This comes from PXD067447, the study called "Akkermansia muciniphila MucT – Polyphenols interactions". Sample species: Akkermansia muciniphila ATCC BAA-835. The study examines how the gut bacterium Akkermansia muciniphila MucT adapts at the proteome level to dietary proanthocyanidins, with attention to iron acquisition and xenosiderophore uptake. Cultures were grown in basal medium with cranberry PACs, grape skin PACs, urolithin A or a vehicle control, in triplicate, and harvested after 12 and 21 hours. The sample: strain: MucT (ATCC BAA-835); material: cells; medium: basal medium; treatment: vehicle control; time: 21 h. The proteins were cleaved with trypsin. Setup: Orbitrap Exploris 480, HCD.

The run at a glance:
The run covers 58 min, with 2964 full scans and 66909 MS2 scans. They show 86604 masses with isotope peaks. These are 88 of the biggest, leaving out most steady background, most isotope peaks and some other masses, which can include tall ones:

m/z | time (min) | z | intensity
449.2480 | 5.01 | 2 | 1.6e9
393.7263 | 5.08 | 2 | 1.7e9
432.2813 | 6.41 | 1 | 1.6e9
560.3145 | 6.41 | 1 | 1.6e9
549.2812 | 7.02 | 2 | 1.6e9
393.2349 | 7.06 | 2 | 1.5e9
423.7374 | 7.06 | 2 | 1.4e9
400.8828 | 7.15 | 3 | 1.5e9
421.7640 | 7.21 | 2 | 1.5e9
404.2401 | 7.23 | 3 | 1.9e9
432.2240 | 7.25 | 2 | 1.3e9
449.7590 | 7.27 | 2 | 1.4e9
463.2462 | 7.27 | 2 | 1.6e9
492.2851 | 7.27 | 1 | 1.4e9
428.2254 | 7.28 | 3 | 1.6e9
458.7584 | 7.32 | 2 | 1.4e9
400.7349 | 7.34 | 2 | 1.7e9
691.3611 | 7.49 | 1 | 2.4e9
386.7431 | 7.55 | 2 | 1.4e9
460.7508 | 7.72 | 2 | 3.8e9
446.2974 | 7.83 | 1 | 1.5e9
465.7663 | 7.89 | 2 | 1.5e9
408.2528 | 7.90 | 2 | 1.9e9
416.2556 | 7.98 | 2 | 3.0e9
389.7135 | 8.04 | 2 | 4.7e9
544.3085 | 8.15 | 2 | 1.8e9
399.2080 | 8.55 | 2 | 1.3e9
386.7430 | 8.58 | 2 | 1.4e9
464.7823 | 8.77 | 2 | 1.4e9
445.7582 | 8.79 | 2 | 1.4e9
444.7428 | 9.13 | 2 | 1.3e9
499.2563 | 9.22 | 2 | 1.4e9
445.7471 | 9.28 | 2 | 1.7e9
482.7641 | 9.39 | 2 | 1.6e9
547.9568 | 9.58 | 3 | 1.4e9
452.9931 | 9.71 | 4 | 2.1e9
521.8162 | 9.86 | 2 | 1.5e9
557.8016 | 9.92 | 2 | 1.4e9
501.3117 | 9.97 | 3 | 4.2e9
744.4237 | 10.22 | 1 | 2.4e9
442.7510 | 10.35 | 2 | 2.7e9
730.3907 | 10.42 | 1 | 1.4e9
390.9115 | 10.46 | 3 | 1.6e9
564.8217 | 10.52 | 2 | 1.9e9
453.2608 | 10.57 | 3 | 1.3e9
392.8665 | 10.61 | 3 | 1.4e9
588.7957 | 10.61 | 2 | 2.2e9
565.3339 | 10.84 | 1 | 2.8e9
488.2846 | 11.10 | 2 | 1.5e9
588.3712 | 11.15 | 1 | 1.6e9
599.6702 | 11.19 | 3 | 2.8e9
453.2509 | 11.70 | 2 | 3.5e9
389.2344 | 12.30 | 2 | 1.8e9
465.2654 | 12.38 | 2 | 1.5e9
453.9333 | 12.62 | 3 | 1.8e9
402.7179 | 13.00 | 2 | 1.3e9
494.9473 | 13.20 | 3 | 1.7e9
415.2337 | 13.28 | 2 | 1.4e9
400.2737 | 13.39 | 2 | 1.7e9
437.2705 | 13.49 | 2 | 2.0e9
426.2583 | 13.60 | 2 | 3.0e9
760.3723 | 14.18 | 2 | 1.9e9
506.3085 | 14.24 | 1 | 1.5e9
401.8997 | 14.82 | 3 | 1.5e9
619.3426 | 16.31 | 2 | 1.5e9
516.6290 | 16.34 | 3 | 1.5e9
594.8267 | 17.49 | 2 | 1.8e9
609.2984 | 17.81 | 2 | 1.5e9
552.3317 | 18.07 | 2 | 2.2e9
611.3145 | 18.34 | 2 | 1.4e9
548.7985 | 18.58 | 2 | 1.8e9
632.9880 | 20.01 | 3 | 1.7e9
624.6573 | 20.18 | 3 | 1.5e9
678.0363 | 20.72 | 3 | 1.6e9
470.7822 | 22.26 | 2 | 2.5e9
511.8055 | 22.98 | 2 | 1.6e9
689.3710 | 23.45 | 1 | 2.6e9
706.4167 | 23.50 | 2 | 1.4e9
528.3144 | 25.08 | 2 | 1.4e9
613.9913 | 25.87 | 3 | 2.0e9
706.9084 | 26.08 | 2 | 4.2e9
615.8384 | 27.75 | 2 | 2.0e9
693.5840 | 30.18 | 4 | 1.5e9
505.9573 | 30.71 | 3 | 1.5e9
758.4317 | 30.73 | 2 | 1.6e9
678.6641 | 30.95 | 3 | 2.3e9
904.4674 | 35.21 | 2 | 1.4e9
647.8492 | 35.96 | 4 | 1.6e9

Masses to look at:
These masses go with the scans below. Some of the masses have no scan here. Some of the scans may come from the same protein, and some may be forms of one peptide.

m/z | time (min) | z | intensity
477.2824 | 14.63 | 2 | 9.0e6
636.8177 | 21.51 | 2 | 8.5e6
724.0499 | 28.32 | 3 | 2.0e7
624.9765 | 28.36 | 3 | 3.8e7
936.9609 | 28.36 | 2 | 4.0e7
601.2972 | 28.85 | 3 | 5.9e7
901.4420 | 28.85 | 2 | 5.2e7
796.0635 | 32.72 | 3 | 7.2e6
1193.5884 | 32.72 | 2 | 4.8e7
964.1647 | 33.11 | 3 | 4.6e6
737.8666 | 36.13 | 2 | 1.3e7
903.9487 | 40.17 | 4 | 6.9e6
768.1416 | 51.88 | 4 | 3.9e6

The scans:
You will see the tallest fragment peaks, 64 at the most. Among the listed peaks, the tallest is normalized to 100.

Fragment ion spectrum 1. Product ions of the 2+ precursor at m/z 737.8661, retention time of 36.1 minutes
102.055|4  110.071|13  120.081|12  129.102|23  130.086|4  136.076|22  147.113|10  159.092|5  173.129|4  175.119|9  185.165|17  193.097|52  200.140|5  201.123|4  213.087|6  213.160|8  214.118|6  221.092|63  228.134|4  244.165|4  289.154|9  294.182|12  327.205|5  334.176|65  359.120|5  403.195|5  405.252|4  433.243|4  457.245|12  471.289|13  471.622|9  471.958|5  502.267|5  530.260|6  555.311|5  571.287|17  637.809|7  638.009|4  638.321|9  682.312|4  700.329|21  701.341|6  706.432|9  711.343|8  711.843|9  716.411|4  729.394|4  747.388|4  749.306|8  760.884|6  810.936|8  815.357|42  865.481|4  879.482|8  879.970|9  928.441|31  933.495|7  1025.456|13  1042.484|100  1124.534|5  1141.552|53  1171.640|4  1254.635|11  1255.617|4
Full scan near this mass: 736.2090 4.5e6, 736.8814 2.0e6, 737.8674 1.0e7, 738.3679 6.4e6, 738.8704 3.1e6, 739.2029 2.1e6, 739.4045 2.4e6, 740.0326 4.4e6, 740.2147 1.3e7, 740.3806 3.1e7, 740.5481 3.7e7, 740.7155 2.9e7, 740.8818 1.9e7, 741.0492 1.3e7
Putative peptide: GYLVNLDENYFK
ID confidence: secure
From: Non-specific serine/threonine protein kinase (Amuc_1769, B2UMN1)
Explained peaks:
147.113: y1
294.182: y2
457.245: y3
571.287: y4
700.329: y5
815.357: y6
928.441: y7
1042.484: y8
1141.552: y9
1254.635: y10
221.092: b2
334.176: b3
433.243: b4
129.102: y1-H2O
130.086: y1-NH3
1025.456: y8-NH3
1124.534: y9-NH3
530.260: b5-NH3
193.097: a2
405.252: a4
185.165: internal-LV-CO
200.140: internal-NL-CO
213.160: internal-LV
214.118: internal-VN
228.134: internal-NL
327.205: internal-LVN
359.120: internal-DEN
102.055: E immonium
120.081: F immonium
136.076: Y immonium

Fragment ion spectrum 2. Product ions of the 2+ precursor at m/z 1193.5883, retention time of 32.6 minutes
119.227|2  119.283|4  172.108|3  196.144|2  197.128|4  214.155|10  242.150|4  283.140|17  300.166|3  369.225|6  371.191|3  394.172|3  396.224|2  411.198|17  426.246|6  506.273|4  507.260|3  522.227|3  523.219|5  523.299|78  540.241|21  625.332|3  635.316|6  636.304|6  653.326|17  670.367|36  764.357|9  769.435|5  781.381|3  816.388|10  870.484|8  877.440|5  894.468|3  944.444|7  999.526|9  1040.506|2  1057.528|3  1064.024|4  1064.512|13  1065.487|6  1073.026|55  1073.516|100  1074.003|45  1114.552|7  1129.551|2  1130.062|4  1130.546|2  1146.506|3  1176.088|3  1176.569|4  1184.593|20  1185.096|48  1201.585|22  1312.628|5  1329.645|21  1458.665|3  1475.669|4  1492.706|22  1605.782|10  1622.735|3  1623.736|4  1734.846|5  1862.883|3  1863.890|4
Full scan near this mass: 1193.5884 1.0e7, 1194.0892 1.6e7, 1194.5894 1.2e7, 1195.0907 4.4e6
Putative peptide: QLPGQQELYQSDETVFPGPPR
ID confidence: secure
From: Non-specific serine/threonine protein kinase (Amuc_1769, B2UMN1)
Explained peaks:
369.225: y3
426.246: y4
523.299: y5
670.367: y6
769.435: y7
870.484: y8
999.526: y9
1114.552: y10
1201.585: y11
1329.645: y12
1492.706: y13
1605.782: y14
1734.846: y15
1862.883: y16
1129.551: y20 2+
242.150: b2
396.224: b4
781.381: b7
894.468: b8
1057.528: b9
1863.890: b16
1312.628: y12-NH3
1475.669: y13-NH3
1064.512: y19-NH3 2+
506.273: b5-H2O
507.260: b5-NH3
635.316: b6-NH3
764.357: b7-NH3
877.440: b8-NH3
1040.506: b9-NH3
214.155: a2
283.140: internal-PGQ
371.191: internal-QEL
411.198: internal-PGQQ
540.241: internal-PGQQE
653.326: internal-PGQQEL
1130.062: y20 2+ iso1

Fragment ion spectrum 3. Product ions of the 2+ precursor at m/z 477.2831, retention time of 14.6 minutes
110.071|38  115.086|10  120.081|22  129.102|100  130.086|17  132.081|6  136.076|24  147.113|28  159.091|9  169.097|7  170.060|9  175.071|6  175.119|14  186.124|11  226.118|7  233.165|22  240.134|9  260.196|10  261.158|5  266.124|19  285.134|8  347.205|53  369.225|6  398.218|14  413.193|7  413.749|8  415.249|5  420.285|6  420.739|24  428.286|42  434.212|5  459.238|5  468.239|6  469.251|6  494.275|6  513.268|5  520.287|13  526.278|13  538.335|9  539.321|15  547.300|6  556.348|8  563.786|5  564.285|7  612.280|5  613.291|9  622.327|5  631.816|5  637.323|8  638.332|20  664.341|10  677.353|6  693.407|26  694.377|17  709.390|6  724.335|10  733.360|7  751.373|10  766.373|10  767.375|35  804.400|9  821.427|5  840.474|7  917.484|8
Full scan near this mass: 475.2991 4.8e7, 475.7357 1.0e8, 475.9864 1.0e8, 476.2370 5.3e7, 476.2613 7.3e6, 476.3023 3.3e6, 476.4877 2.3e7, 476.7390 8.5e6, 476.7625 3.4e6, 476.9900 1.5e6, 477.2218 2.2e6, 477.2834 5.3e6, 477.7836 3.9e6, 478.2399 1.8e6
Putative peptide: LFHQPALK
ID confidence: secure
From: Non-specific serine/threonine protein kinase (Amuc_1769, B2UMN1)
Explained peaks:
147.113: y1
260.196: y2
428.286: y4
556.348: y5
693.407: y6
347.205: y6 2+
840.474: y7
420.739: y7 2+
261.158: b2
398.218: b3
526.278: b4
129.102: y1-H2O
130.086: y1-NH3
539.321: y5-NH3
233.165: a2
169.097: internal-PA
226.118: internal-QP
266.124: internal-HQ
285.134: internal-FH
413.193: internal-FHQ
434.212: internal-HQPA
110.071: H immonium
120.081: F immonium

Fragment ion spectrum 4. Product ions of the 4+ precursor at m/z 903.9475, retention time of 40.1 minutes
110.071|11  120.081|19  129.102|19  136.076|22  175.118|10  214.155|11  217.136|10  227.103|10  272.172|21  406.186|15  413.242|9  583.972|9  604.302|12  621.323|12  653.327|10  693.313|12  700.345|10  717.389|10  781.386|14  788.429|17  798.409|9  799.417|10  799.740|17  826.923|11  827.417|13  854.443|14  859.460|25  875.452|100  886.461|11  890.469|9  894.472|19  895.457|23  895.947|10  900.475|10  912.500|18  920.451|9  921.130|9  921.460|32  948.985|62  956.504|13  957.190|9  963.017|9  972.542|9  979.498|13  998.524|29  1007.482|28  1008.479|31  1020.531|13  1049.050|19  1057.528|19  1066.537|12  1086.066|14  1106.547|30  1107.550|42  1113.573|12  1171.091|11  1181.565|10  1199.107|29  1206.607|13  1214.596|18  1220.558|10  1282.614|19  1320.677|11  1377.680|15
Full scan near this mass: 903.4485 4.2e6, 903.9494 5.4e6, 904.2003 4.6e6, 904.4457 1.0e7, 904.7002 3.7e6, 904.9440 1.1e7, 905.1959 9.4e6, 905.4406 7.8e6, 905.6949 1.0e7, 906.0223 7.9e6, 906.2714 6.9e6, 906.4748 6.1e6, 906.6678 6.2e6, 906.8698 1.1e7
Relative to scan 2, this peptide measures about 1226.60 Da heavier. Shared peaks include scan 2's b7, b8 and b9.
Putative peptide: QLPGQQELYQSDETVFPGPPRWLESTEVEPR
ID confidence: probable
From: Non-specific serine/threonine protein kinase (Amuc_1769, B2UMN1)
Explained peaks:
175.118: y1
272.172: y2
798.409: y13 2+
826.923: y14 2+
875.452: y15 2+
583.972: y15 3+
948.985: y16 2+
998.524: y17 2+
1049.050: y18 2+
1113.573: y19 2+
1171.091: y20 2+
1214.596: y21 2+
781.386: b7
894.472: b8
1057.528: b9
214.155: a2
653.327: internal-PGQQEL
120.081: F immonium
136.076: Y immonium
Likely co-fragmented peptide: ASGEEVYGLAGGEPEMDTPENIKQAAIAALNNGATK (4+, m/z 904.94): y6 604.302, y7 717.389, y8 788.429, y9 859.460

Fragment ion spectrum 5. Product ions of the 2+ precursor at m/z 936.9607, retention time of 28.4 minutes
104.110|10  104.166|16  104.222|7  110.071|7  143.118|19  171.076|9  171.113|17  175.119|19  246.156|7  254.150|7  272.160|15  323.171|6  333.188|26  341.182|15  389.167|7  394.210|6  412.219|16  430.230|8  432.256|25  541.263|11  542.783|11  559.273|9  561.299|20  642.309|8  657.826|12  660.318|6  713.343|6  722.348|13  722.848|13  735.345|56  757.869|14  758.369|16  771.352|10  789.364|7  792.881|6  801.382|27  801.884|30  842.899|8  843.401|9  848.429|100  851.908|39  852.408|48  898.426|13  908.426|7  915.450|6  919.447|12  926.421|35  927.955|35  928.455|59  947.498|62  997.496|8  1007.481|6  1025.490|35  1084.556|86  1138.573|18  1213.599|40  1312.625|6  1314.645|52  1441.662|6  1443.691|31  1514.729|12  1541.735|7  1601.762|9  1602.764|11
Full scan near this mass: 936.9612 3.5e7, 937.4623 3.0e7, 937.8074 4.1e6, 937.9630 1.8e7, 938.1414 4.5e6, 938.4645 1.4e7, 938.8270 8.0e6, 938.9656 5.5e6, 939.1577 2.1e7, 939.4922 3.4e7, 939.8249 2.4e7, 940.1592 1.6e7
Putative peptide: GLTSAETEHVLC(+71.04)EVSAR
ID confidence: probable
From: Non-specific serine/threonine protein kinase (Amuc_1769, B2UMN1)
Explained peaks:
175.119: y1
246.156: y2
333.188: y3
432.256: y4
561.299: y5
735.345: y6
848.429: y7
947.498: y8
1084.556: y9
542.783: y9 2+
1213.599: y10
1314.645: y11
657.826: y11 2+
1443.691: y12
722.348: y12 2+
1514.729: y13
757.869: y13 2+
1601.762: y14
801.382: y14 2+
851.908: y15 2+
171.113: b2
272.160: b3
430.230: b5
559.273: b6
660.318: b7
789.364: b8
926.421: b9
1025.490: b10
1138.573: b11
1312.625: b12
1441.662: b13
713.343: y12-H2O 2+
842.899: y15-H2O 2+
843.401: y15-NH3 2+
254.150: b3-H2O
341.182: b4-H2O
412.219: b5-H2O
541.263: b6-H2O
642.309: b7-H2O
771.352: b8-H2O
1007.481: b10-H2O
143.118: a2
898.426: a9
997.496: a10
927.955: parent-H2O 2+
928.455: parent-NH3 2+
389.167: internal-TSAE
110.071: H immonium
722.848: y12 2+ iso1
758.369: y13 2+ iso1
801.884: y14 2+ iso1
852.408: y15 2+ iso1
1602.764: y14 iso1

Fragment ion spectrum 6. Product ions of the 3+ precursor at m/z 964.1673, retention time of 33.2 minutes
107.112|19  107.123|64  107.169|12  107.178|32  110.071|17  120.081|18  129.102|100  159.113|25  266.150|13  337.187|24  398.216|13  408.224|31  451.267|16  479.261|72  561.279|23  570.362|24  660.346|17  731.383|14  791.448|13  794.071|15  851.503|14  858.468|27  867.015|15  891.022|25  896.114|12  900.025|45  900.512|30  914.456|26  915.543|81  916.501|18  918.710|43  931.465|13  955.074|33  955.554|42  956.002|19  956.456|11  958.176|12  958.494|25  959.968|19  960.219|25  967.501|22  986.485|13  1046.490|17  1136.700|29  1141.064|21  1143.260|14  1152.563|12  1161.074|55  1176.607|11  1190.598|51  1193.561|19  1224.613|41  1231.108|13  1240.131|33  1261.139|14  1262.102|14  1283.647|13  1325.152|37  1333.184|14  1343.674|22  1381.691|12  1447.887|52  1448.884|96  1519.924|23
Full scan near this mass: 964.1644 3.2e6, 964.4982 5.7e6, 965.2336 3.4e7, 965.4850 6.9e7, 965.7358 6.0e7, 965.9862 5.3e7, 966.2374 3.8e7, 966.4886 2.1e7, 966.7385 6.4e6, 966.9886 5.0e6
Putative peptide: KIGASLPPSMEDRVVDIDLRGTFDMK
ID confidence: uncertain
From: Non-specific serine/threonine protein kinase (Amuc_1769, B2UMN1), if the peptide is right
Explained peaks:
967.501: y8
1161.074: y20 2+
1261.139: y22 2+
1325.152: y24 2+
1381.691: y25 2+
570.362: b6
851.503: b9
129.102: y1-H2O
1152.563: y20-NH3 2+
958.176: parent-H2O 3+
958.494: parent-NH3 3+
120.081: F immonium

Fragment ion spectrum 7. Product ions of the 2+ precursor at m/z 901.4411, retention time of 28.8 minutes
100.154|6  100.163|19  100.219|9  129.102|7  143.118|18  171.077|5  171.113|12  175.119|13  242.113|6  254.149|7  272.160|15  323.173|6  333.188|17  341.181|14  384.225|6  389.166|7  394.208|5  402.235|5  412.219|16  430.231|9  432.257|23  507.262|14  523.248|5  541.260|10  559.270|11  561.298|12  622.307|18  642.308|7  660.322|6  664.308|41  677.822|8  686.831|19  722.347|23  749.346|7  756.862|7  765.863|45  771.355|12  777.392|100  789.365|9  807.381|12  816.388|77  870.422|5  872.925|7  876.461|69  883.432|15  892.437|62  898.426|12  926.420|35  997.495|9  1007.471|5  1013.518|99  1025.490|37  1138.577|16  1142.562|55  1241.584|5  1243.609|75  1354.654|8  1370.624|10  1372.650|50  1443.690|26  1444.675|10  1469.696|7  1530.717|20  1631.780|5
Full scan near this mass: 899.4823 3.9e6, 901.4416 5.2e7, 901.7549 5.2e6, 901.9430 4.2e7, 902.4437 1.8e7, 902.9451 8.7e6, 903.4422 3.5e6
Against scan 5, the neutral mass is about 71.04 Da lighter. Shared peaks include that scan's b8, b9, b10, b11, y1, y3, y4 and y5. Moved by the same mass: that scan's b12 to 1241.584, b13 to 1370.624, y6 to 664.308, y7 to 777.392, y8 to 876.461.
Putative peptide: GLTSAETEHVLCEVSAR
ID confidence: secure
From: Non-specific serine/threonine protein kinase (Amuc_1769, B2UMN1)
Explained peaks:
175.119: y1
333.188: y3
432.257: y4
561.298: y5
664.308: y6
777.392: y7
876.461: y8
1013.518: y9
507.262: y9 2+
1142.562: y10
1243.609: y11
622.307: y11 2+
1372.650: y12
686.831: y12 2+
1443.690: y13
722.347: y13 2+
1530.717: y14
765.863: y14 2+
1631.780: y15
816.388: y15 2+
872.925: y16 2+
171.113: b2
272.160: b3
430.231: b5
559.270: b6
660.322: b7
789.365: b8
926.420: b9
1025.490: b10
1138.577: b11
1241.584: b12
1370.624: b13
1469.696: b14
677.822: y12-H2O 2+
756.862: y14-H2O 2+
807.381: y15-H2O 2+
254.149: b3-H2O
341.181: b4-H2O
412.219: b5-H2O
541.260: b6-H2O
642.308: b7-H2O
771.355: b8-H2O
1007.471: b10-H2O
143.118: a2
402.235: a5
898.426: a9
997.495: a10
892.437: parent-H2O 2+
389.166: internal-TSAE

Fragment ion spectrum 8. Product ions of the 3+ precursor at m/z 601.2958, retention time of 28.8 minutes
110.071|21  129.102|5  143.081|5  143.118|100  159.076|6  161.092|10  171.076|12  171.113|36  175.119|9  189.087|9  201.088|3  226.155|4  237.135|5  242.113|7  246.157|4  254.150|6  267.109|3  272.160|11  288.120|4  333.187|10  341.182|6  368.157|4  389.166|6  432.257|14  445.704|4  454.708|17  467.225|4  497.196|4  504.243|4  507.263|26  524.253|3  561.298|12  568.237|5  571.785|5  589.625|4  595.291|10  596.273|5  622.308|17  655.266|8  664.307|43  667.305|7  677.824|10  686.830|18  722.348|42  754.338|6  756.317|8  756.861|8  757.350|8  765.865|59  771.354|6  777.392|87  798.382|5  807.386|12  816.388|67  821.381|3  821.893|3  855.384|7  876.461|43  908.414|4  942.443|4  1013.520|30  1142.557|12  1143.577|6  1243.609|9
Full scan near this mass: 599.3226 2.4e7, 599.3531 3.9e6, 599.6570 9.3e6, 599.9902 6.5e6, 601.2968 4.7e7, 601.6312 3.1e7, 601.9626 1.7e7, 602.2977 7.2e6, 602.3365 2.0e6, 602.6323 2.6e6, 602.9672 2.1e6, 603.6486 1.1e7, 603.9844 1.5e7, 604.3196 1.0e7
The same neutral mass as scan 7, in a different charge state and at about the same time. Recurring here: that scan's y9 2+, y10, y11, y11 2+, y12 2+, y13 2+, y14 2+ and y15 2+.
Putative peptide: GLTSAETEHVLCEVSAR
ID confidence: secure
From: Non-specific serine/threonine protein kinase (Amuc_1769, B2UMN1)
Explained peaks:
175.119: y1
246.157: y2
333.187: y3
432.257: y4
561.298: y5
664.307: y6
777.392: y7
876.461: y8
1013.520: y9
507.263: y9 2+
1142.557: y10
571.785: y10 2+
1243.609: y11
622.308: y11 2+
686.830: y12 2+
722.348: y13 2+
765.865: y14 2+
816.388: y15 2+
171.113: b2
272.160: b3
677.824: y12-H2O 2+
756.861: y14-H2O 2+
757.350: y14-NH3 2+
807.386: y15-H2O 2+
254.150: b3-H2O
341.182: b4-H2O
771.354: b8-H2O
908.414: b9-H2O
454.708: b9-H2O 2+
504.243: b10-H2O 2+
143.118: a2
595.291: parent-H2O 3+
159.076: internal-SA
161.092: internal-TS-CO
171.076: internal-TS-H2O
189.087: internal-TS
201.088: internal-AE
237.135: internal-HV
267.109: internal-EH
288.120: internal-SAE
368.157: internal-TEH
389.166: internal-TSAE
467.225: internal-TEHV
497.196: internal-ETEH
110.071: H immonium

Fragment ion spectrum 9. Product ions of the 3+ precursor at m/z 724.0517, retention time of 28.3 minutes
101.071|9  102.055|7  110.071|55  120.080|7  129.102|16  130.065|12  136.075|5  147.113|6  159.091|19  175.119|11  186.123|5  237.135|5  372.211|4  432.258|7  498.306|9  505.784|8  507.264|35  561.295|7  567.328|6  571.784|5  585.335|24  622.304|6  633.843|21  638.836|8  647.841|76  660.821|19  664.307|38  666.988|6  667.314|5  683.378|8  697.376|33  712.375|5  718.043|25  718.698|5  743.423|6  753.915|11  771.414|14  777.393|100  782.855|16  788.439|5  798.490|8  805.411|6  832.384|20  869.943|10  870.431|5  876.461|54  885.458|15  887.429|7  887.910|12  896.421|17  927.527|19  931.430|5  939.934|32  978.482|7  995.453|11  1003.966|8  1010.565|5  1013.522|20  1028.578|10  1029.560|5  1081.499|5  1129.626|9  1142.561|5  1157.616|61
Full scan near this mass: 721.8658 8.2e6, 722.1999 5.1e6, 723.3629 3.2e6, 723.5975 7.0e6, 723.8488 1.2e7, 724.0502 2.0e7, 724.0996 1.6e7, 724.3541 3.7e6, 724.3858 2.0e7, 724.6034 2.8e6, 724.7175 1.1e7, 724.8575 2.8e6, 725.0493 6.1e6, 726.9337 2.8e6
Relative to scan 7, this peptide measures about 368.27 Da heavier. Shared peaks include that scan's y5, y6, y7, y8, y9, y9 2+, y10 and y11 2+. Shifted by that mass: scan 7's b5 to 798.490 (b8 here), b6 to 927.527 (b9 here), b7 to 1028.578 (b10 here), b8 to 1157.616 (b11 here).
Putative peptide: IVRGLTSAETEHVLCEVSAR
ID confidence: secure
From: Non-specific serine/threonine protein kinase (Amuc_1769, B2UMN1)
Explained peaks:
175.119: y1
432.258: y4
561.295: y5
664.307: y6
777.393: y7
876.461: y8
1013.522: y9
507.264: y9 2+
1142.561: y10
571.784: y10 2+
622.304: y11 2+
798.490: b8
927.527: b9
1028.578: b10
1157.616: b11
647.841: b12 2+
697.376: b13 2+
753.915: b14 2+
869.943: b16 2+
1010.565: b10-H2O
505.784: b10-H2O 2+
638.836: b12-H2O 2+
1129.626: a11
718.043: parent-H2O 3+
237.135: internal-HV
102.055: E immonium
110.071: H immonium

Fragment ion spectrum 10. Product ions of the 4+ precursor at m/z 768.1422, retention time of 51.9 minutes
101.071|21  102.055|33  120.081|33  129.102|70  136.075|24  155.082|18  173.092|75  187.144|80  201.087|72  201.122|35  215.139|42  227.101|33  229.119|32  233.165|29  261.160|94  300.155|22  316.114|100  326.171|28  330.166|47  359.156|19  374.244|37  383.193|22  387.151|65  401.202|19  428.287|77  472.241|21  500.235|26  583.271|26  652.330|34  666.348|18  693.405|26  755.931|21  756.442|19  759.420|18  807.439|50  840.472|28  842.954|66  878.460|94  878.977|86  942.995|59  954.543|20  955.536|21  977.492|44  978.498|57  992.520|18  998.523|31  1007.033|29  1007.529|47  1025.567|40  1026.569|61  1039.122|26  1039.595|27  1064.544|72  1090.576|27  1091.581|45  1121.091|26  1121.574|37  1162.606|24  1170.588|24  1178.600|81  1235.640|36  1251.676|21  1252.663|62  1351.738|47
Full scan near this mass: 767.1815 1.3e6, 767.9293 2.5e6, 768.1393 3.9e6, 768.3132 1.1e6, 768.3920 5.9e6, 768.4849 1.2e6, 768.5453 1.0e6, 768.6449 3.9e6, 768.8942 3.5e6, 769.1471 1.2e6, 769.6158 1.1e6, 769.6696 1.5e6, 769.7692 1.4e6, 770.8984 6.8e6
Relative to scan 3, this peptide measures about 2115.99 Da heavier. The peaks in common include that scan's y4, y6 and y7.
Putative peptide: AEDALTLDLDQEAACALMNKLFHQPALK
ID confidence: secure
From: Non-specific serine/threonine protein kinase (Amuc_1769, B2UMN1)
Explained peaks:
428.287: y4
693.405: y6
840.472: y7
755.931: y13 2+
807.439: y14 2+
842.954: y15 2+
942.995: y17 2+
1007.033: y18 2+
1064.544: y19 2+
1178.600: y21 2+
201.087: b2
316.114: b3
387.151: b4
500.235: b5
129.102: y1-H2O
583.271: b6-H2O
173.092: a2
359.156: a4
472.241: a5
300.155: internal-DAL
330.166: internal-TLD
401.202: internal-DALT
101.071: Q immonium
102.055: E immonium
120.081: F immonium
1007.529: y18 2+ iso1

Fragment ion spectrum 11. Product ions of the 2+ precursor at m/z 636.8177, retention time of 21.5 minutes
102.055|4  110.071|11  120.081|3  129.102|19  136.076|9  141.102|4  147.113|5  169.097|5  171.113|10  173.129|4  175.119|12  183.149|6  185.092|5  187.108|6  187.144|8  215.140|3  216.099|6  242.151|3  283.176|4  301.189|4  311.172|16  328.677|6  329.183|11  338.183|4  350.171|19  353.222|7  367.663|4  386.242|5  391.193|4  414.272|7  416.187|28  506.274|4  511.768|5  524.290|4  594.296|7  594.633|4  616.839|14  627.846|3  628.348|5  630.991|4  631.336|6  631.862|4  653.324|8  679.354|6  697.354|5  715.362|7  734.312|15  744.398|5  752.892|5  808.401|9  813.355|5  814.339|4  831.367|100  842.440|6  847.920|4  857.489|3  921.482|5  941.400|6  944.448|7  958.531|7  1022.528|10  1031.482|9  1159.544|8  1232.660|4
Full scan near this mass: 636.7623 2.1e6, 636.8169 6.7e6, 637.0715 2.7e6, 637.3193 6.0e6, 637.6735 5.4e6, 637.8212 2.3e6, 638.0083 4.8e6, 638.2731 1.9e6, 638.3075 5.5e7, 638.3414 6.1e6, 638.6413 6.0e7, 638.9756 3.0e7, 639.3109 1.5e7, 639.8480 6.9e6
Putative peptide: IGASLPPSMEDR
ID confidence: secure
From: Non-specific serine/threonine protein kinase (Amuc_1769, B2UMN1)
Explained peaks:
175.119: y1
734.312: y6
367.663: y6 2+
831.367: y7
416.187: y7 2+
944.448: y8
1031.482: y9
1159.544: y11
171.113: b2
242.151: b3
329.183: b4
813.355: y7-H2O
814.339: y7-NH3
311.172: b4-H2O
301.189: a4
185.092: internal-PS
216.099: internal-GAS
102.055: E immonium

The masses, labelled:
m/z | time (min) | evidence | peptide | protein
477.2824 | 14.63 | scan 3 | LFHQPALK | Non-specific serine/threonine protein kinase (B2UMN1)
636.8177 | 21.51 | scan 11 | IGASLPPSMEDR | Non-specific serine/threonine protein kinase (B2UMN1)
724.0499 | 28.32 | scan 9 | IVRGLTSAETEHVLCEVSAR | Non-specific serine/threonine protein kinase (B2UMN1)
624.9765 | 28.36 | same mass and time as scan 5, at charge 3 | GLTSAETEHVLC(+71.04)EVSAR | Non-specific serine/threonine protein kinase (B2UMN1)
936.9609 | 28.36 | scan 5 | GLTSAETEHVLC(+71.04)EVSAR | Non-specific serine/threonine protein kinase (B2UMN1)
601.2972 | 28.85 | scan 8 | GLTSAETEHVLCEVSAR | Non-specific serine/threonine protein kinase (B2UMN1)
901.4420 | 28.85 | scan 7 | GLTSAETEHVLCEVSAR | Non-specific serine/threonine protein kinase (B2UMN1)
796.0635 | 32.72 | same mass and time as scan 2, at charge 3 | QLPGQQELYQSDETVFPGPPR | Non-specific serine/threonine protein kinase (B2UMN1)
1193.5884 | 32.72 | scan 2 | QLPGQQELYQSDETVFPGPPR | Non-specific serine/threonine protein kinase (B2UMN1)
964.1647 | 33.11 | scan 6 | KIGASLPPSMEDRVVDIDLRGTFDMK (uncertain) | Non-specific serine/threonine protein kinase (B2UMN1), if the peptide is right
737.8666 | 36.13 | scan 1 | GYLVNLDENYFK | Non-specific serine/threonine protein kinase (B2UMN1)
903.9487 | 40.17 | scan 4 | QLPGQQELYQSDETVFPGPPRWLESTEVEPR | Non-specific serine/threonine protein kinase (B2UMN1)
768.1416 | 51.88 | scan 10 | AEDALTLDLDQEAACALMNKLFHQPALK | Non-specific serine/threonine protein kinase (B2UMN1)

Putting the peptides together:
- Scans 1, 2, 3, 4, 5, 7, 8, 9, 10 and 11: 8 peptides of Non-specific serine/threonine protein kinase (Amuc_1769, B2UMN1). These scans cover residues 304-343, 381-411, 431-442 and 456-475 of its 1171 residues. Scan 6 may belong here too.